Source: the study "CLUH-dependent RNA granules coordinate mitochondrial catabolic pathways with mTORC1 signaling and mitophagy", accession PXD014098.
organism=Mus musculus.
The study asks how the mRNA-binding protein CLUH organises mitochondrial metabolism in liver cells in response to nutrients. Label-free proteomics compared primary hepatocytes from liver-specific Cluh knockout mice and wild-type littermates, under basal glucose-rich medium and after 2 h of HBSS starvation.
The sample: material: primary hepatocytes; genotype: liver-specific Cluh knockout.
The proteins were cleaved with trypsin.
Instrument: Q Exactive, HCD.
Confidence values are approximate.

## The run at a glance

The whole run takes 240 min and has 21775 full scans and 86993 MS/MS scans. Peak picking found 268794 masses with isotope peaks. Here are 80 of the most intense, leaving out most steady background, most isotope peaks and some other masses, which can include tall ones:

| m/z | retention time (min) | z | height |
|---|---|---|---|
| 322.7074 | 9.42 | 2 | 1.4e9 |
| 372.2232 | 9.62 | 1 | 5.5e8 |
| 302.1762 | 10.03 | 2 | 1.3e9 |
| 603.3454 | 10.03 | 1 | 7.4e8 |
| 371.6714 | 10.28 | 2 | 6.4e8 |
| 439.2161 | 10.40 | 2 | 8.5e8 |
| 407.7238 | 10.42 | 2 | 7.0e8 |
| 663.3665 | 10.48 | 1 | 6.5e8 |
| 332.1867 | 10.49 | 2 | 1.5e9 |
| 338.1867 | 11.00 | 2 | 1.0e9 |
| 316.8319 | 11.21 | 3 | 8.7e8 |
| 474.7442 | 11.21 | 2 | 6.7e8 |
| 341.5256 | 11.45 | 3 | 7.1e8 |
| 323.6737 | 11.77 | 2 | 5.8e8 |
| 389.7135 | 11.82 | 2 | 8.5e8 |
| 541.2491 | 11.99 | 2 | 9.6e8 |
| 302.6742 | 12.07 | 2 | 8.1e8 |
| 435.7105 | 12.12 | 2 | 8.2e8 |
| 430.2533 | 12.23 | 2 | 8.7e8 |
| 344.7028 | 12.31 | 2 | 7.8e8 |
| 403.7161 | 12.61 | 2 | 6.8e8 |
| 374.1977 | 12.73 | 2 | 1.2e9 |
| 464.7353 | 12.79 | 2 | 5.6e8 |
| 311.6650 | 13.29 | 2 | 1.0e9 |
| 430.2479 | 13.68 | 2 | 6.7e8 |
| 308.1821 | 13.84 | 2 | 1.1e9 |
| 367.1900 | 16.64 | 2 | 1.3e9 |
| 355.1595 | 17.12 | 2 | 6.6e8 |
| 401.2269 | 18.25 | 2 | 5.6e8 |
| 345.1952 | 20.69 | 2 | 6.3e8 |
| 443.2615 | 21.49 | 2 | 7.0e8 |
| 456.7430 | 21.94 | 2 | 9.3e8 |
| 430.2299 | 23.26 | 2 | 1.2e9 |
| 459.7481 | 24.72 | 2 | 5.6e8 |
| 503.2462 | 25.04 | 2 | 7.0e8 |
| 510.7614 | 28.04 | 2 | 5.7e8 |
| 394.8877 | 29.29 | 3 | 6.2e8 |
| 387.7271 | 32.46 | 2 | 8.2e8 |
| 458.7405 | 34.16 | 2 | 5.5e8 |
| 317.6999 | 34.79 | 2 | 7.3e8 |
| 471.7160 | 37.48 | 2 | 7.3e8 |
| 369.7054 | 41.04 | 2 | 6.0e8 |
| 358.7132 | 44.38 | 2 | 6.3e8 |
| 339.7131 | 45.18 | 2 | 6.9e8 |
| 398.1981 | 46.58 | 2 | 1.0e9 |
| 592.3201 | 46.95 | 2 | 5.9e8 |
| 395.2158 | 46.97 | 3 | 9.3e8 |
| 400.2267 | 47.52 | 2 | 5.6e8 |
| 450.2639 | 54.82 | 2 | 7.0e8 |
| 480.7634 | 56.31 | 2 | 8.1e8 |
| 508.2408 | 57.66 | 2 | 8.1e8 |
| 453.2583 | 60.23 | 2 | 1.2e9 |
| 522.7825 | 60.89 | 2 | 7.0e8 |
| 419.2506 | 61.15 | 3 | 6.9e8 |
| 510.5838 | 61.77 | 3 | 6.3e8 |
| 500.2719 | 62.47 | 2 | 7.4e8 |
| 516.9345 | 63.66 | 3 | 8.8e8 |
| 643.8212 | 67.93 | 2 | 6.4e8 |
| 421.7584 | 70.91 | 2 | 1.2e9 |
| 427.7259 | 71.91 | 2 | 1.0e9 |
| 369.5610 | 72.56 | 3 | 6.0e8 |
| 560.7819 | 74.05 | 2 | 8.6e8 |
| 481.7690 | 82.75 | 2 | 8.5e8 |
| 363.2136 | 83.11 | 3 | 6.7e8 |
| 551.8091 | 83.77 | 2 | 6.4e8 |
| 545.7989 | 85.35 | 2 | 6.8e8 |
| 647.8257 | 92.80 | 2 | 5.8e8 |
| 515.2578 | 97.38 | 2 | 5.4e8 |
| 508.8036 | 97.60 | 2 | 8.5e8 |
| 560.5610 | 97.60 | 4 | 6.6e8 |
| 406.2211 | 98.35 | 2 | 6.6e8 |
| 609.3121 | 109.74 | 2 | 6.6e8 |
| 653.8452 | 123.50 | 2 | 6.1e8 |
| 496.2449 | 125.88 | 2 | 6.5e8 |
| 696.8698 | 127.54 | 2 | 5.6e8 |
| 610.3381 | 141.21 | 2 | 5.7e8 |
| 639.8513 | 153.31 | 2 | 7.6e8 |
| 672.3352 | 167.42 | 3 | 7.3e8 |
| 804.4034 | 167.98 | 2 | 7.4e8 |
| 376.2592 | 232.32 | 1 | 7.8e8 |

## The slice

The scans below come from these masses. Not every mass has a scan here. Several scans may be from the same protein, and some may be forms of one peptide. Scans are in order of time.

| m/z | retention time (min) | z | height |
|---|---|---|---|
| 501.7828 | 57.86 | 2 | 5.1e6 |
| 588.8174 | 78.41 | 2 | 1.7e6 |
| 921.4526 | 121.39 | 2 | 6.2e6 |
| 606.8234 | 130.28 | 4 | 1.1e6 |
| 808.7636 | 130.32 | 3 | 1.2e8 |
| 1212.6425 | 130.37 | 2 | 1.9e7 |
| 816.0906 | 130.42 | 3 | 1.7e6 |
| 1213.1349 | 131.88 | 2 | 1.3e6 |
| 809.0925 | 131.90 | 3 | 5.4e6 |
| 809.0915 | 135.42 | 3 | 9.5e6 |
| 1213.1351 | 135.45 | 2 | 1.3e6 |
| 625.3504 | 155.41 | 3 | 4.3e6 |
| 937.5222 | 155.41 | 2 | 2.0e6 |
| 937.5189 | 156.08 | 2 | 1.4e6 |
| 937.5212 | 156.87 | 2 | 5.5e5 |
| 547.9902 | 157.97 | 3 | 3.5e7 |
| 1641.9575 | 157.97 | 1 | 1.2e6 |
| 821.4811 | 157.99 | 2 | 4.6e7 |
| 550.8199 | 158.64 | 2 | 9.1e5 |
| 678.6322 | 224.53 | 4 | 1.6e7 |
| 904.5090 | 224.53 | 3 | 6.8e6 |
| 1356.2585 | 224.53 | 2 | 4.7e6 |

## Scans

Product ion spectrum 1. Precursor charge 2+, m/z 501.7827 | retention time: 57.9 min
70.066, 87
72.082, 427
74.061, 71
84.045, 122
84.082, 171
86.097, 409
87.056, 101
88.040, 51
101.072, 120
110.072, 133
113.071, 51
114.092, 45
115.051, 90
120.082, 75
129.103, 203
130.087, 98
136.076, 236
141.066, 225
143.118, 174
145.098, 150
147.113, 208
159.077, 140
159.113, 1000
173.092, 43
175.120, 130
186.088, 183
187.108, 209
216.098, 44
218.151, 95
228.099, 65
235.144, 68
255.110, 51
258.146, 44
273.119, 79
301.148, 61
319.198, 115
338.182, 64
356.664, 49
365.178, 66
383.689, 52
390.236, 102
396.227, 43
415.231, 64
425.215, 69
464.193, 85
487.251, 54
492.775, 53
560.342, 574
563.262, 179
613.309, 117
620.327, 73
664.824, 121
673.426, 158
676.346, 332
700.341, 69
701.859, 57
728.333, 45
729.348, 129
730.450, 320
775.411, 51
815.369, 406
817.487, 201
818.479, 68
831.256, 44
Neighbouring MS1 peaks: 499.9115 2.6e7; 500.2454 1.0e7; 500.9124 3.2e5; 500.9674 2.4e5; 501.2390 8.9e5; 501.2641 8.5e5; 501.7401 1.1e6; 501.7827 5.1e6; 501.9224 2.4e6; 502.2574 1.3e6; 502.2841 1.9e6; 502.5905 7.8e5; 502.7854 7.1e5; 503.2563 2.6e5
Fragment ions: immonium T 74.061, immonium K-NH3 84.082, immonium L/I 86.097, a2 87.056, b2 115.051, y1-H2O 129.103, y1-NH3 130.087, y1 147.113, b3 186.088, int(GAS) 216.098, y2 218.151, b4-H2O 255.110, int(SGL) 258.146, b4 273.119, y3 319.198, y4 390.236, b6-H2O 425.215, precursor-H2O^2 492.775, y6 560.342, y7 673.426, y8 730.450, y9 817.487
Peptide: GGASGLGLATAK, probability 0.99

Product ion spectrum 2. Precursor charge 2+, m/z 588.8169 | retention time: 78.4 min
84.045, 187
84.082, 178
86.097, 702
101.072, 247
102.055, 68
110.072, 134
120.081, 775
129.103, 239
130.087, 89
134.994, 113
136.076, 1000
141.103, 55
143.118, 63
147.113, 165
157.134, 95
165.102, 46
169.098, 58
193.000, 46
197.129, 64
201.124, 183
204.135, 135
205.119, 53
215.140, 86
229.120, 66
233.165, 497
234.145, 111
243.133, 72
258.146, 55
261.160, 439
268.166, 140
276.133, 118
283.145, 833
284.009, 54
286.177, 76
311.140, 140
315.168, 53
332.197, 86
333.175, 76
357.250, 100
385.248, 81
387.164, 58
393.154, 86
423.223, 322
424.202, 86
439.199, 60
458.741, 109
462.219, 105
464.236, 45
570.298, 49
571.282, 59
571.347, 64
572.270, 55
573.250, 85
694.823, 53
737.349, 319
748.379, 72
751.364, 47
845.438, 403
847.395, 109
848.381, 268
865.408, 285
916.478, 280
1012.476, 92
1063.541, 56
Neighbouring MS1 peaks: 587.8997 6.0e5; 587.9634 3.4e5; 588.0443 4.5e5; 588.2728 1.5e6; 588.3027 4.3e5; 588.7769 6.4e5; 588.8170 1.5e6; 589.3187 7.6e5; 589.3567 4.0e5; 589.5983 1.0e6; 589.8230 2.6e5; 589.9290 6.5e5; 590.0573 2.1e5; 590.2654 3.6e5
Fragment ions: immonium E-H2O 84.045, immonium K-NH3 84.082, immonium L/I 86.097, immonium E 102.055, immonium F 120.081, y1-H2O 129.103, y1-NH3 130.087, y1 147.113, a2 233.165, y2-H2O 258.146, b2 261.160, int(NVT) 315.168, b3 332.197, y8^2 423.223, y9^2 458.741, y4 464.236, y7 748.379, y8 845.438, y9 916.478, y10 1063.541
Peptide: IFAPANVTSEK, probability 0.99

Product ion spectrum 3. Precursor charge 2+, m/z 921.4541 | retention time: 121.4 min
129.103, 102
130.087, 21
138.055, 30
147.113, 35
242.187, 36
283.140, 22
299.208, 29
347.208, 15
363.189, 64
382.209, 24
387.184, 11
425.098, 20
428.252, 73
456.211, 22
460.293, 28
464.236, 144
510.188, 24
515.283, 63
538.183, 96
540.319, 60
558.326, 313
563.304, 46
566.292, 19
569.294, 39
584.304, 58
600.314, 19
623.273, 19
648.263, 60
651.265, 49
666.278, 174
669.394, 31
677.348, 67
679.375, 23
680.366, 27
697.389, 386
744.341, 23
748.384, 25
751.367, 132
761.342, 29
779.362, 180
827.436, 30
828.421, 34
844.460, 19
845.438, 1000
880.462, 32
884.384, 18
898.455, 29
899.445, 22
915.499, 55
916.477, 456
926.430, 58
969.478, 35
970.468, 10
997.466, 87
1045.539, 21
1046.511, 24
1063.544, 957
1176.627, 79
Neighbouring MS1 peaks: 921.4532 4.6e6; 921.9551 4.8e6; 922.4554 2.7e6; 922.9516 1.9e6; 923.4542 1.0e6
Compared with scan 2, the neutral mass is about 665.27 Da heavier. The peaks in common include scan 2's y1, y4, y7, y8, y9 and y10. Moved by the same mass: that scan's b2 to 926.430 (b8 here), b3 to 997.466 (b9 here).
Fragment ions: y1-H2O 129.103, y1-NH3 130.087, y1 147.113, b2 242.187, int(PAN) 283.140, b3 299.208, y3 363.189, int(PANV) 382.209, int(GESC(triox)) 425.098, b4 428.252, y4 464.236, b5 515.283, y5 563.304, b6-H2O 648.263, b6 666.278, y6 677.348, y7 748.384, a7 751.367, b7 779.362, y8 845.438, y9-NH3 899.445, y9 916.477, b8 926.430, a9 969.478, b9 997.466, y10-H2O 1045.539, y10-NH3 1046.511, y10 1063.544, y11 1176.627
Peptide: KLGESC(triox)IFAPANVTSEK, probability 0.90

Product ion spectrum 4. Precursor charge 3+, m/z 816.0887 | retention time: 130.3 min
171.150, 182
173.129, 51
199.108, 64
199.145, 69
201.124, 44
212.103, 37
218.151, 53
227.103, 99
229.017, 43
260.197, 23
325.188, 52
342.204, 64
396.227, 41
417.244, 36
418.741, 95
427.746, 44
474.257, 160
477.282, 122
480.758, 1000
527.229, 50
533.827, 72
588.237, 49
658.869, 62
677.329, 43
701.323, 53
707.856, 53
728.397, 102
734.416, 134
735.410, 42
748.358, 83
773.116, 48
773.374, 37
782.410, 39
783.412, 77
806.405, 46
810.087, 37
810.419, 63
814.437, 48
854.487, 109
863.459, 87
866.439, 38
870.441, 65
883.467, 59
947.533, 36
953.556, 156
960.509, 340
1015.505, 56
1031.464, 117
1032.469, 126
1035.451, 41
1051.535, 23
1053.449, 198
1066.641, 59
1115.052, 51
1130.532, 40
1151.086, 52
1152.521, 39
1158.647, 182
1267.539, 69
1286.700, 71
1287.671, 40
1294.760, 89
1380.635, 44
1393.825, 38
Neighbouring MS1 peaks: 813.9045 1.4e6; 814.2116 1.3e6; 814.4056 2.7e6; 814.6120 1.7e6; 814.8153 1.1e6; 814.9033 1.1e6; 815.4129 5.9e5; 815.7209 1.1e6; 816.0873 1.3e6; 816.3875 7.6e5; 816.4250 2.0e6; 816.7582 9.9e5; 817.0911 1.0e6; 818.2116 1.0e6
Fragment ions: y2-NH3 201.124, y2 218.151, int(LLD) 342.204, y4 417.244, b9-H2O^2 418.741, b9^2 427.746, b10^2 477.282, y10^2 527.229, b11^2 533.827, precursor-H2O^3 810.087, precursor-NH3^3 810.419, b16^2 814.437, b9 854.487, b10 953.556, b20^2 1015.505, y10-H2O 1035.451, y10 1053.449, b11 1066.641, b22^2 1115.052, y11 1152.521, y12 1267.539, b13 1294.760, y13 1380.635, b14 1393.825
Peptide: RLVGQGATAVLLDVPDSEGEAQAK with a sodium ion in place of a proton (+21.982 Da); the site is not settled, probability 0.40; or none of these, probability 0.60

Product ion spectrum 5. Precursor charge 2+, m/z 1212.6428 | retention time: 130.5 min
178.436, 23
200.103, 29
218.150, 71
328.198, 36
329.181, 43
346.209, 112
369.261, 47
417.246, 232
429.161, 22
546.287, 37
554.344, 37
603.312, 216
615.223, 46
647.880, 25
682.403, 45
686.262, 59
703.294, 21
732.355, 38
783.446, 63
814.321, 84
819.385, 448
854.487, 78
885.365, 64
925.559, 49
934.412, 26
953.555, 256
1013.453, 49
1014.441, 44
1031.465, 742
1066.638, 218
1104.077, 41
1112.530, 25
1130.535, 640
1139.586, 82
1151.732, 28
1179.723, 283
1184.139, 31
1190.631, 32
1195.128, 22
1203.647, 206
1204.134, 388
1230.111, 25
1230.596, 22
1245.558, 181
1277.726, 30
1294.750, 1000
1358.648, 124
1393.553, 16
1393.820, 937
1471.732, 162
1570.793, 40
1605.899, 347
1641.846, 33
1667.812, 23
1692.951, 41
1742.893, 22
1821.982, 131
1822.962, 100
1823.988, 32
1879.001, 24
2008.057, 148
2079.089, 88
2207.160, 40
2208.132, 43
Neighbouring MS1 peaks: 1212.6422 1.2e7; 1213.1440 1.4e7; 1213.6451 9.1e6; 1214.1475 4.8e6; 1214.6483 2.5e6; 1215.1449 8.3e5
Fragment ions: int(AQ) 200.103, y2 218.150, y3-H2O 328.198, y3-NH3 329.181, y3 346.209, b3 369.261, y4 417.246, int(PDSE) 429.161, y5 546.287, b5 554.344, y6 603.312, int(PDSEGE) 615.223, b13^2 647.880, b7 682.403, y7 732.355, b8 783.446, y8 819.385, b9 854.487, a10 925.559, y9 934.412, b10 953.555, y10-H2O 1013.453, y10-NH3 1014.441, y10 1031.465, b11 1066.638, b22^2 1104.077, y11-H2O 1112.530, y11 1130.535, b23^2 1139.586, a12 1151.732, b12 1179.723, precursor-H2O^2 1203.647, precursor-NH3^2 1204.134, y12 1245.558, b13-NH3 1277.726, b13 1294.750, y13 1358.648, b14 1393.820, y14 1471.732, y15 1570.793, b16 1605.899, y16 1641.846, b17 1692.951, y17 1742.893, b18 1821.982, b19 1879.001, b20 2008.057, b21 2079.089, b22 2207.160
Peptide: RLVGQGATAVLLDVPDSEGEAQAK, probability 0.99

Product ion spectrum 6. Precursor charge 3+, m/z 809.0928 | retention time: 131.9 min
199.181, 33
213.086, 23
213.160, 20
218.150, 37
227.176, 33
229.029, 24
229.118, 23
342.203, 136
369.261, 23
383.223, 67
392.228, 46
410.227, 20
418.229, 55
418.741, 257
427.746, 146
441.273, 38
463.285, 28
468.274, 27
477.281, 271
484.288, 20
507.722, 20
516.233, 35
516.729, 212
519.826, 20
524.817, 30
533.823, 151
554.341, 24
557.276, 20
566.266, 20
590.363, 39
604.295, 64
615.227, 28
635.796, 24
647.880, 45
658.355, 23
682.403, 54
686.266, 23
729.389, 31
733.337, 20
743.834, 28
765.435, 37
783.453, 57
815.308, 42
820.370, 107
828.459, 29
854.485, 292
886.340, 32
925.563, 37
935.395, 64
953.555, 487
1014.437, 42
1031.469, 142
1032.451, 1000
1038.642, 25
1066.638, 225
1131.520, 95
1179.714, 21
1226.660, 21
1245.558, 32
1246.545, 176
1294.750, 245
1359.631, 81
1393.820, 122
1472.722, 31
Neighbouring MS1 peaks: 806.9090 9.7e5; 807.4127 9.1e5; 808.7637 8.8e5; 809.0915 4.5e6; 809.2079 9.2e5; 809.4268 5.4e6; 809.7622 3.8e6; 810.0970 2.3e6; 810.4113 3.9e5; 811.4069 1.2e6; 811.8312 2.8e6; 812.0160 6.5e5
Against scan 5, this peptide measures about 0.99 Da heavier. Recurring here: that scan's b9, b10, b11, b12, b13, b13^2, b14 and y2. Shifted by that mass: that scan's y4 to 418.229, y6 to 604.295, y7 to 733.337, y8 to 820.370, y9 to 935.395.
Fragment ions: int(LL-CO) 199.181, int(PD) 213.086, int(LV) 213.160, y2 218.150, int(LL) 227.176, int(LD) 229.118, int(LLD) 342.203, b3 369.261, b8-H2O^2 383.223, b8^2 392.228, y4 418.229, b9-H2O^2 418.741, b9^2 427.746, int(VLLD) 441.273, b10-H2O^2 468.274, b10^2 477.281, y10-H2O^2 507.722, y10^2 516.729, b11-H2O^2 524.817, b11^2 533.823, b5 554.341, y11^2 566.266, b12^2 590.363, y6 604.295, int(PDSEGE) 615.227, b13^2 647.880, b7 682.403, y7 733.337, b8-H2O 765.435, b8 783.453, y8 820.370, b9 854.485, a10 925.563, y9 935.395, b10 953.555, y10-H2O 1014.437, y10 1032.451, a11 1038.642, b11 1066.638, y11 1131.520, b12 1179.714, y12 1246.545, b13 1294.750, y13 1359.631, b14 1393.820, y14 1472.722
Peptide: RLVGQGATAVLLDVPDSEGEAQ(deam)AK, probability 0.95

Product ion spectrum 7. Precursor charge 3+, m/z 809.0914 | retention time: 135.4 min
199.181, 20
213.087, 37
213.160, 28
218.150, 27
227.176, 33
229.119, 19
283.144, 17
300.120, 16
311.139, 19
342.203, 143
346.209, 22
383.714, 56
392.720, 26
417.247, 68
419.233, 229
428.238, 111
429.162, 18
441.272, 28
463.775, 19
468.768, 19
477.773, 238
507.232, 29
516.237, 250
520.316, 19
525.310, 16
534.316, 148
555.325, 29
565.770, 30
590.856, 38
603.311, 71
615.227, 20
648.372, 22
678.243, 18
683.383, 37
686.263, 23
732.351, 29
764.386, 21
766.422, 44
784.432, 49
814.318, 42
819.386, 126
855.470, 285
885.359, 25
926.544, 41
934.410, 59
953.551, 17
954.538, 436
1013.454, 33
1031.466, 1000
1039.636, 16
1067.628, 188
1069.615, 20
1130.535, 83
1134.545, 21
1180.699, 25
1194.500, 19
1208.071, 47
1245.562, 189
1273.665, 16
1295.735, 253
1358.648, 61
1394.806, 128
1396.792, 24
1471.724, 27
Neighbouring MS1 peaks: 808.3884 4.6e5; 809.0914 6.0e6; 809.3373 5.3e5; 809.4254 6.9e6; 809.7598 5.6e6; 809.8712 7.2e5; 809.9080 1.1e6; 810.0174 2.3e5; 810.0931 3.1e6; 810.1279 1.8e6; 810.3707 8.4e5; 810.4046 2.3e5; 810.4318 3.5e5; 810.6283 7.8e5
Compared with scan 5, this peptide measures about 0.98 Da heavier. Shared peaks include scan 5's y7, y8, y9, y10, y11, y12, y13 and y14. Shifted by that mass: that scan's b5 to 555.325, b7 to 683.383, b8 to 784.432, b9 to 855.470, b10 to 954.538.
Fragment ions: int(LL-CO) 199.181, int(PD) 213.087, int(LV) 213.160, y2 218.150, int(LL) 227.176, int(LD) 229.119, int(PDS) 300.120, int(LLD) 342.203, y3 346.209, b8-H2O^2 383.714, b8^2 392.720, y4 417.247, b9-H2O^2 419.233, b9^2 428.238, int(PDSE) 429.162, int(VLLD) 441.272, b10-H2O^2 468.768, b10^2 477.773, y10-H2O^2 507.232, y10^2 516.237, b11-H2O^2 525.310, b11^2 534.316, b5 555.325, y11^2 565.770, b12^2 590.856, y6 603.311, int(PDSEGE) 615.227, b13^2 648.372, b7 683.383, y7 732.351, b8-H2O 766.422, b8 784.432, y8 819.386, b9 855.470, a10 926.544, y9 934.410, b10 954.538, y10-H2O 1013.454, y10 1031.466, b11 1067.628, y11 1130.535, b12 1180.699, y12 1245.562, b13 1295.735, y13 1358.648, b14 1394.806, y14 1471.724
Peptide: RLVGQ(deam)GATAVLLDVPDSEGEAQAK, probability 0.95

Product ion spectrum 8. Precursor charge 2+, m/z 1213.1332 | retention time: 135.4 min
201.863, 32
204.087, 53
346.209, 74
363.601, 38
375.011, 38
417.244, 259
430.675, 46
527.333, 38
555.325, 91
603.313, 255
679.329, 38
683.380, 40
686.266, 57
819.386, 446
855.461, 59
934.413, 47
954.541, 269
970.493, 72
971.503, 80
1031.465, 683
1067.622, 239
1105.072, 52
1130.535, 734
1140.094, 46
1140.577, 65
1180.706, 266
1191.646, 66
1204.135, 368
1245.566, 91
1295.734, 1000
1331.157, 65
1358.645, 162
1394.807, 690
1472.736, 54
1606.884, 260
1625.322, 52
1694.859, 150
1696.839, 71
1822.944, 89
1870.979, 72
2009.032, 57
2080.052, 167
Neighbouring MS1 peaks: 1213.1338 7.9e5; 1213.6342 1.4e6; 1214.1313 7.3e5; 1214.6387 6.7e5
Same neutral mass as scan 7, in a different charge state and at about the same time. The peaks in common include scan 7's y4, y6, y8, y9, y10, y11, y12 and y13.
Fragment ions: y3 346.209, y4 417.244, a5 527.333, b5 555.325, y6 603.313, b7 683.380, y8 819.386, b9 855.461, y9 934.413, b10 954.541, y10 1031.465, b11 1067.622, y11 1130.535, b23^2 1140.094, b12 1180.706, precursor-H2O^2 1204.135, y12 1245.566, b13 1295.734, y13 1358.645, b14 1394.807, b16 1606.884, b18 1822.944, b20 2009.032, b21 2080.052
Peptide: RLVGQ(deam)GATAVLLDVPDSEGEAQAK, probability 0.95

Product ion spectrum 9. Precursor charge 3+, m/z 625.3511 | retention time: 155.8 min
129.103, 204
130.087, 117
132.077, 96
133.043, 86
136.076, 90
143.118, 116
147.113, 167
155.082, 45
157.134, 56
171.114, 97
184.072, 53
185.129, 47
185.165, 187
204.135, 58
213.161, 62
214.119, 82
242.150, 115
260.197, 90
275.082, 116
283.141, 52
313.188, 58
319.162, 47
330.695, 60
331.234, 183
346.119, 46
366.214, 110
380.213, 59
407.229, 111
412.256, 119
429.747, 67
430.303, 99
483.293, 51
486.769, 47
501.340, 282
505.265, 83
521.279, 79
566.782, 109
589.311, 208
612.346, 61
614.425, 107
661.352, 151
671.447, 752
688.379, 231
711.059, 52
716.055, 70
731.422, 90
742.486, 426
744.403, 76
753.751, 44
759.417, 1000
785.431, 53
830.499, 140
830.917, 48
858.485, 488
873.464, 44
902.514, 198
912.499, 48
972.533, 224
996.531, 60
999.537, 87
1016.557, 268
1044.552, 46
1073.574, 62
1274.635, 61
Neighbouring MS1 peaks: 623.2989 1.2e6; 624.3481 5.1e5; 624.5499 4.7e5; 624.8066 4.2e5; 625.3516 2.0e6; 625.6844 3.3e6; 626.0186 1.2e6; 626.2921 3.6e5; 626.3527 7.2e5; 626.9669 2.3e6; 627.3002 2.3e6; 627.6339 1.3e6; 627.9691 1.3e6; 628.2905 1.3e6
Fragment ions: y1-H2O 129.103, y1-NH3 130.087, immonium C(cam) 133.043, int(VA-CO) 143.118, y1 147.113, int(IA-CO) 157.134, int(VA) 171.114, int(IA) 185.129, int(VN) 214.119, int(AGI) 242.150, y2 260.197, int(NC(cam)) 275.082, int(AGIA) 313.188, y3 331.234, int(NC(cam)A) 346.119, b7^2 380.213, b8^2 429.747, y4 430.303, b9^2 486.769, y5 501.340, b10^2 566.782, b5 589.311, y6 614.425, y7 671.447, b6 688.379, a7 731.422, y8 742.486, b7 759.417, b8 858.485, y9 902.514, b9 972.533, y10-NH3 999.537, y10 1016.557
Peptide: FGRIDVAVNC(cam)AGIAVAIK, probability 0.99

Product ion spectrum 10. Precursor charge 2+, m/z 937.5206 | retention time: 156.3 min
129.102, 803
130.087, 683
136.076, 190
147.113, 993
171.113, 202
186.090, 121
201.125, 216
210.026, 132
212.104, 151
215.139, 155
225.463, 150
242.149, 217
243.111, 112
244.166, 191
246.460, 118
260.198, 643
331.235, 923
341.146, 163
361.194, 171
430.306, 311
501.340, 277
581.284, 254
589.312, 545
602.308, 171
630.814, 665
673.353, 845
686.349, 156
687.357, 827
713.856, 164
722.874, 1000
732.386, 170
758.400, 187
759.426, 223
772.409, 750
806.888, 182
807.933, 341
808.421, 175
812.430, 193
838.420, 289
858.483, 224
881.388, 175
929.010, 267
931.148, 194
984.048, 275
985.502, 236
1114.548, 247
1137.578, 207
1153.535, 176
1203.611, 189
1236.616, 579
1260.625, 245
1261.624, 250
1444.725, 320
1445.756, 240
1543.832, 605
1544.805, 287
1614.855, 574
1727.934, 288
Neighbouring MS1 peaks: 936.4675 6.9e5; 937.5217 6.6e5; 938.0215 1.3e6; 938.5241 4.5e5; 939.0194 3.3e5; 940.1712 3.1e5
The same neutral mass as scan 9, at another charge. The peaks in common include that scan's b5, b7, b8, y1, y2, y3, y4 and y5.
Fragment ions: y1-H2O 129.102, y1-NH3 130.087, y1 147.113, int(VA) 171.113, int(AGI) 242.149, y2 260.198, y3 331.235, b3 361.194, y4 430.306, y5 501.340, b5 589.312, b11^2 602.308, b12^2 630.814, b13^2 687.357, b14-H2O^2 713.856, b14^2 722.874, b7 759.426, b15^2 772.409, b16^2 807.933, b8 858.483, precursor-NH3^2 929.010, b10-H2O 1114.548, b11 1203.611, b12 1260.625, b12+i 1261.624, b14 1444.725, b15 1543.832, b16 1614.855, b17 1727.934
Peptide: FGRIDVAVNC(cam)AGIAVAIK, probability 0.99

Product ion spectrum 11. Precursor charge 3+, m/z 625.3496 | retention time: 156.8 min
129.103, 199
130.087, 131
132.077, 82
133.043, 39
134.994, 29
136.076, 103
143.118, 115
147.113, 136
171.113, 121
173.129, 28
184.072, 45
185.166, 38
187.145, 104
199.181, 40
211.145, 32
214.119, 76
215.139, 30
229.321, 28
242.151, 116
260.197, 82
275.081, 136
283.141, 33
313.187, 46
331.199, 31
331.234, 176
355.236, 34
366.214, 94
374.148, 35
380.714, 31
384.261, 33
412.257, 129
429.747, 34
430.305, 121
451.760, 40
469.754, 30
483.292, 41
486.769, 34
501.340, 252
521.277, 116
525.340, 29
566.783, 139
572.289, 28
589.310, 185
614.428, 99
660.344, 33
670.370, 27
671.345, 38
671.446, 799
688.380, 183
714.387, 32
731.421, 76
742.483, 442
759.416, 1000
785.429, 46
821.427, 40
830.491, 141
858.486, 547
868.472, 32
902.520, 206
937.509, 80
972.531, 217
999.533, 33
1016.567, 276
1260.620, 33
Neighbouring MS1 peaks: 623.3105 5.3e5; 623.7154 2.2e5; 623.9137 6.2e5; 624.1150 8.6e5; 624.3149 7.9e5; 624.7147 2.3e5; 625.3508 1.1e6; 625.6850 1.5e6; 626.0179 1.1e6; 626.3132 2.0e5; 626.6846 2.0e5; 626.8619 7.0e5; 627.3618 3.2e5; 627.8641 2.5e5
Same neutral mass as scan 10, at another charge and at about the same time. Shared peaks include scan 10's b7, b8, b12, y1, y2, y3, y4 and y5.
Fragment ions: y1-H2O 129.103, y1-NH3 130.087, immonium C(cam) 133.043, int(VA-CO) 143.118, y1 147.113, int(VA) 171.113, int(VN) 214.119, int(AGI) 242.151, y2 260.197, int(NC(cam)) 275.081, int(AGIA) 313.187, y3 331.234, int(IAVA) 355.236, int(VNC(cam)) 374.148, b8^2 429.747, y4 430.305, y9^2 451.760, b9^2 486.769, y5 501.340, b10^2 566.783, b5-NH3 572.289, b5 589.310, y6 614.428, b6-H2O 670.370, b6-NH3 671.345, y7 671.446, b6 688.380, a7 731.421, y8 742.483, b7 759.416, a8 830.491, b8 858.486, y9 902.520, b9 972.531, y10-NH3 999.533, y10 1016.567, b12 1260.620
Peptide: FGRIDVAVNC(cam)AGIAVAIK, probability 0.99

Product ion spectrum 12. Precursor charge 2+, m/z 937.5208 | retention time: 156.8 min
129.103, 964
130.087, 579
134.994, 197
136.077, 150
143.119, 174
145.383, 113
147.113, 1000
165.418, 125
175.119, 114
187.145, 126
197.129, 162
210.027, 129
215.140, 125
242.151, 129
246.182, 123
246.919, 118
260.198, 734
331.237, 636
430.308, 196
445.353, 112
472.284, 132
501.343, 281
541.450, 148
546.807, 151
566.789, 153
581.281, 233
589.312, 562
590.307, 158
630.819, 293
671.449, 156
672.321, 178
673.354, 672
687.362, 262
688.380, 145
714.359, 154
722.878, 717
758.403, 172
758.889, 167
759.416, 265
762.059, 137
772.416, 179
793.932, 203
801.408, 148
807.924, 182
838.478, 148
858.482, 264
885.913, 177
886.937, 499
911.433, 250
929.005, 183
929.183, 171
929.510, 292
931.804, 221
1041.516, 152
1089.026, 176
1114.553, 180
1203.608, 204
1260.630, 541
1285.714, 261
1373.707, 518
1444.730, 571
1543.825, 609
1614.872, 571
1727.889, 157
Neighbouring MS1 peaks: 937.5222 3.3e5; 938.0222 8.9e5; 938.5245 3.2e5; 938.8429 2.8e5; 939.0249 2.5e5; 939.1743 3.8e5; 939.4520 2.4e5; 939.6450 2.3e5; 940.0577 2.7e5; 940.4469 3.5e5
Same neutral mass as scan 11, at another charge and at about the same time. Recurring here: that scan's b10^2, b12, y1, y2, y3, y4, y5 and y7.
Fragment ions: y1-H2O 129.103, y1-NH3 130.087, y1 147.113, int(AGI) 242.151, y2 260.198, y3 331.237, y4 430.308, y5 501.343, b10^2 566.789, b5 589.312, b12^2 630.819, y7 671.449, b13^2 687.362, b6 688.380, b14-NH3^2 714.359, b14^2 722.878, b7 759.416, b15^2 772.416, b16^2 807.924, b8 858.482, precursor-NH3^2 929.005, precursor-NH3^2+i 929.510, b10-H2O 1114.553, b11 1203.608, b12 1260.630, y13 1285.714, b13 1373.707, b14 1444.730, b15 1543.825, b16 1614.872
Peptide: FGRIDVAVNC(cam)AGIAVAIK, probability 0.99

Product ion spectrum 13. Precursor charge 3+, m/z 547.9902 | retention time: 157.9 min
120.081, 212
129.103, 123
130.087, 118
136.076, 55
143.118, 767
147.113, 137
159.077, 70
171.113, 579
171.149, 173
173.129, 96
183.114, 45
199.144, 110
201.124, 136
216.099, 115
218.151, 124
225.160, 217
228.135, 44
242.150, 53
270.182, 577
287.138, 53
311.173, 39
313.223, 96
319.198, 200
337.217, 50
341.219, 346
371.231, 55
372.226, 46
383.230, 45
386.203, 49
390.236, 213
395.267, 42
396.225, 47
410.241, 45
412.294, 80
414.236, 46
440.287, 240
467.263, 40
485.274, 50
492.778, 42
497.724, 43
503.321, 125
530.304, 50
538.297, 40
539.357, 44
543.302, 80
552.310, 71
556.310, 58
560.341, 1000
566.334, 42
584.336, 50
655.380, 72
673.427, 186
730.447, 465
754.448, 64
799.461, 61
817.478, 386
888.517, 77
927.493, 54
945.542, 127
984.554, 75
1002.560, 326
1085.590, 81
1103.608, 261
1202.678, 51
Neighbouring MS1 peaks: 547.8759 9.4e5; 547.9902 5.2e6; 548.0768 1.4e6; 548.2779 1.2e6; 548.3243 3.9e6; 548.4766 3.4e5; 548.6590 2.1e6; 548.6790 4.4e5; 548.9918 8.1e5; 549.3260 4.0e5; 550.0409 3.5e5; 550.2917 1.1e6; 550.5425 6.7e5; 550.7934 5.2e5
Against scan 1, the neutral mass is about 639.40 Da heavier. Shared peaks include that scan's y1, y2, y3, y4, y6, y7, y8 and y9. Shifted by that mass: scan 1's b2 to 754.448 (b9 here).
Fragment ions: y1-H2O 129.103, y1-NH3 130.087, a2 143.118, y1 147.113, int(TG) 159.077, b2 171.113, int(VV-CO) 171.149, int(VV) 199.144, y2-NH3 201.124, int(TGG) 216.099, y2 218.151, int(GLG) 228.135, int(GLA) 242.150, b3 270.182, int(TGGA) 287.138, a4 313.223, y3 319.198, y7^2 337.217, b4 341.219, int(AVVT) 371.231, y4-H2O 372.226, y4 390.236, a5 412.294, b5 440.287, y12-H2O^2 492.778, y5 503.321, b6 539.357, y13-H2O^2 543.302, y13^2 552.310, y6 560.341, y7 673.427, y8 730.447, b9 754.448, y9 817.478, y10 888.517, y11 945.542, y12-H2O 984.554, y12 1002.560, y13-H2O 1085.590, y13 1103.608, y14 1202.678
Peptide: GLVAVVTGGASGLGLATAK, probability 0.99

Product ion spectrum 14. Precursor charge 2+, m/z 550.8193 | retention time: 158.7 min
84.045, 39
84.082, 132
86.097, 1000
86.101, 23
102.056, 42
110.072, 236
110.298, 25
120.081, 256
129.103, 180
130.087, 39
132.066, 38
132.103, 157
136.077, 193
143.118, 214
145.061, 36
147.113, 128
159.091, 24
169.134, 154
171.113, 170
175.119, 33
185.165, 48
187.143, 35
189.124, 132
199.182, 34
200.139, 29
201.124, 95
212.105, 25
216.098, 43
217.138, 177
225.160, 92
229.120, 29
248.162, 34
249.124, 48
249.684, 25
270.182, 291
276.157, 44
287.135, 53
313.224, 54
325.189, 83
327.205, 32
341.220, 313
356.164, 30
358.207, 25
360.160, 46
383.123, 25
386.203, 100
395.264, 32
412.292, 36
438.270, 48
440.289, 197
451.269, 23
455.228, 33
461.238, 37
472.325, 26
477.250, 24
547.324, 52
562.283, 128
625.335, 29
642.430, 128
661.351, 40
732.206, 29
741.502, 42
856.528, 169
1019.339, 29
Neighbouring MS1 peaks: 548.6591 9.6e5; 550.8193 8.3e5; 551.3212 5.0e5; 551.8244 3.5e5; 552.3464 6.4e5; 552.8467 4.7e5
Compared with scan 13, the neutral mass is about 541.32 Da lighter. Shared peaks include scan 13's b2, b3, b4 and b5. Moved by the same mass: scan 13's y7 to 132.103 (y1 here), y8 to 189.124 (y2 here), y9 to 276.157 (y3 here), y12 to 461.238 (y6 here), y13 to 562.283 (y7 here).
Fragment ions: immonium L/I 86.097, y1 132.103, a2 143.118, int(SG) 145.061, b2 171.113, y2 189.124, int(VT) 201.124, int(TGG) 216.098, b3 270.182, y3 276.157, int(TGGA) 287.135, a4 313.224, b4 341.220, y5-H2O 386.203, a5 412.292, b5 440.289, y6 461.238, y7 562.283, y8 661.351
Peptide: GLVAVVTGGASGL, probability 0.99

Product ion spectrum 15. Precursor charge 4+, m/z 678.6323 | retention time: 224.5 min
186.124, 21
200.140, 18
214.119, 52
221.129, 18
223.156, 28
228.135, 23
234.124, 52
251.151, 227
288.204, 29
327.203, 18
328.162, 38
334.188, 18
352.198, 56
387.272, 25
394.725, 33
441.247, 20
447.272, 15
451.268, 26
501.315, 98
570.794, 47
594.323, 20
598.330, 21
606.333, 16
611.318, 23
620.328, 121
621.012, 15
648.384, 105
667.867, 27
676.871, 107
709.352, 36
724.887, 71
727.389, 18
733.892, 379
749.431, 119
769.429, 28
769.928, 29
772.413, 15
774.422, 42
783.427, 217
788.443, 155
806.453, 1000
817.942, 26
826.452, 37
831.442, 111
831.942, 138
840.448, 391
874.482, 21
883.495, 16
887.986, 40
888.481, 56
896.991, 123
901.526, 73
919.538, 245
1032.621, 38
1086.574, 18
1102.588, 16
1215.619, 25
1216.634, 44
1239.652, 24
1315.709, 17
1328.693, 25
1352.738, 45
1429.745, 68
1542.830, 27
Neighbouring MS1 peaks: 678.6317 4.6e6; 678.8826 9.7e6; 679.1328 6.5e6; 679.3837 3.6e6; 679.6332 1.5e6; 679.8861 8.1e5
Fragment ions: int(NV-CO) 186.124, int(IN-CO) 200.140, int(NV) 214.119, a2 223.156, int(IN) 228.135, b2 251.151, y2 288.204, int(VIN) 327.203, int(NVN) 328.162, b3-H2O 334.188, b3 352.198, y3 387.272, y7-H2O^2 394.725, int(INVN) 441.247, b4-H2O 447.272, y8-H2O^2 451.268, y4 501.315, b9^2 570.794, b5 594.323, b15^3 598.330, b10-H2O^2 611.318, b10^2 620.328, y5 648.384, b11-H2O^2 667.867, b11^2 676.871, b6 709.352, b12-H2O^2 724.887, b12^2 733.892, y6 749.431, b13-H2O^2 774.422, b13^2 783.427, y7-H2O 788.443, y7 806.453, b14-H2O^2 831.442, b14-NH3^2 831.942, b14^2 840.448, b15-H2O^2 887.986, b15-NH3^2 888.481, b15^2 896.991, y8-H2O 901.526, y8 919.538, y9 1032.621, b10 1239.652, b11 1352.738
Peptide: IHTLEDFQRVINVNLIGTFNVIR, probability 0.99

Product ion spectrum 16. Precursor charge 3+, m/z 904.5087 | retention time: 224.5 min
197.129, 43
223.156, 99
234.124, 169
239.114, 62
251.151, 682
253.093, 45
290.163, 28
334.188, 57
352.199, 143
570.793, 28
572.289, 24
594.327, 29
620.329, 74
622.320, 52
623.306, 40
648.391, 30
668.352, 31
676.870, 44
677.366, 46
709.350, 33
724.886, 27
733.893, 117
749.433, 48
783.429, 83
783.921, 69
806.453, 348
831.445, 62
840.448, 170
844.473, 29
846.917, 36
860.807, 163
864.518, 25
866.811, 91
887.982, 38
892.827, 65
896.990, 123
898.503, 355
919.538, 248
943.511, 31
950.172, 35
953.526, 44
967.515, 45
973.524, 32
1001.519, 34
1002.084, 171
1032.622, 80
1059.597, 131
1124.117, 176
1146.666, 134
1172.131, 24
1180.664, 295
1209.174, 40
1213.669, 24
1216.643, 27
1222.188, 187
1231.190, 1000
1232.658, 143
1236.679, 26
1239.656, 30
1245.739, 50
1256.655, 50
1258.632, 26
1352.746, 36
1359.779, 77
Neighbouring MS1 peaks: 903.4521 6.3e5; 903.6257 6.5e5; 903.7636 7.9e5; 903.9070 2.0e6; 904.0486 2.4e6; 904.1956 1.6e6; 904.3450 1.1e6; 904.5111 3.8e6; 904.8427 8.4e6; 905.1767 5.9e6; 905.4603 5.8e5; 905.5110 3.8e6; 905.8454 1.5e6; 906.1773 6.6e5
Same neutral mass as scan 15, in a different charge state and at about the same time. Shared peaks include scan 15's b13^2, b14^2, b15^2, y5, y6, y7, y8 and y9.
Fragment ions: a2 223.156, int(HT) 239.114, b2 251.151, b3-H2O 334.188, b3 352.199, b9^2 570.793, b5 594.327, b10^2 620.329, y5 648.391, b11-NH3^2 668.352, b11^2 676.870, b11^2+i 677.366, b6 709.350, b12-H2O^2 724.886, b12^2 733.893, y6 749.433, b13^2 783.429, y7 806.453, b14-H2O^2 831.445, b14^2 840.448, y15^2 864.518, y22^3 866.811, b15-H2O^2 887.982, b15^2 896.990, precursor-H2O^3 898.503, y8 919.538, b16^2 953.526, b17-NH3^2 973.524, y17^2 1002.084, y9 1032.622, y18^2 1059.597, y19^2 1124.117, y10 1146.666, y20^2 1180.664, y21-H2O^2 1222.188, y21^2 1231.190, b10 1239.656, y11 1245.739, b11 1352.746, y12 1359.779
Peptide: IHTLEDFQRVINVNLIGTFNVIR, probability 0.99

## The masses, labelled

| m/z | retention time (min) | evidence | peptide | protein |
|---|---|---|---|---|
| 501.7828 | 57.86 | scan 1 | GGASGLGLATAK | a variant or close relative of Hsd17b10 |
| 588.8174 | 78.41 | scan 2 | IFAPANVTSEK | Hsd17b10 |
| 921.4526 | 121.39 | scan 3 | KLGESC(triox)IFAPANVTSEK | Hsd17b10 |
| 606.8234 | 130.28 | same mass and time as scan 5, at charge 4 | RLVGQGATAVLLDVPDSEGEAQAK | a variant or close relative of Hsd17b10 |
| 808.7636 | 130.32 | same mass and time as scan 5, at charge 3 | RLVGQGATAVLLDVPDSEGEAQAK | a variant or close relative of Hsd17b10 |
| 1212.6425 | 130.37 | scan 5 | RLVGQGATAVLLDVPDSEGEAQAK | a variant or close relative of Hsd17b10 |
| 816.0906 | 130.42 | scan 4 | RLVGQGATAVLLDVPDSEGEAQAK + a sodium ion in place of a proton (+21.982 Da) (site open) (only a guess) | a variant or close relative of Hsd17b10, if the peptide is right |
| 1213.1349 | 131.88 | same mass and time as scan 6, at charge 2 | RLVGQGATAVLLDVPDSEGEAQ(deam)AK | a variant or close relative of Hsd17b10 |
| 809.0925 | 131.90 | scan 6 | RLVGQGATAVLLDVPDSEGEAQ(deam)AK | a variant or close relative of Hsd17b10 |
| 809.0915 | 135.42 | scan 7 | RLVGQ(deam)GATAVLLDVPDSEGEAQAK | a variant or close relative of Hsd17b10 |
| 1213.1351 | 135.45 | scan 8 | RLVGQ(deam)GATAVLLDVPDSEGEAQAK | a variant or close relative of Hsd17b10 |
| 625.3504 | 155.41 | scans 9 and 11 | FGRIDVAVNC(cam)AGIAVAIK | Hsd17b10 |
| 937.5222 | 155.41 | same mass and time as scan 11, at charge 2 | FGRIDVAVNC(cam)AGIAVAIK | Hsd17b10 |
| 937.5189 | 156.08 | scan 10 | FGRIDVAVNC(cam)AGIAVAIK | Hsd17b10 |
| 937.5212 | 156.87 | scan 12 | FGRIDVAVNC(cam)AGIAVAIK | Hsd17b10 |
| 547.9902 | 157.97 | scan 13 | GLVAVVTGGASGLGLATAK | a variant or close relative of Hsd17b10 |
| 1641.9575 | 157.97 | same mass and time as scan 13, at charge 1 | GLVAVVTGGASGLGLATAK | a variant or close relative of Hsd17b10 |
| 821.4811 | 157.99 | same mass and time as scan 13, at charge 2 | GLVAVVTGGASGLGLATAK | a variant or close relative of Hsd17b10 |
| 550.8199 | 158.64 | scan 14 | GLVAVVTGGASGL | a variant or close relative of Hsd17b10 |
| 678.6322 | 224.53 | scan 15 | IHTLEDFQRVINVNLIGTFNVIR | Hsd17b10 |
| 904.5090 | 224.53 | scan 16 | IHTLEDFQRVINVNLIGTFNVIR | Hsd17b10 |
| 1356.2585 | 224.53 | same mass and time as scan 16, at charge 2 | IHTLEDFQRVINVNLIGTFNVIR | Hsd17b10 |

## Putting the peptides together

- Scans 1, 2, 3, 5, 6, 7, 8, 9, 10, 11, 12, 13, 14, 15 and 16: 8 peptides of 3-hydroxyacyl-CoA dehydrogenase type-2 (Hsd17b10, O08756) or of its close relatives. Scan 4 may belong here too.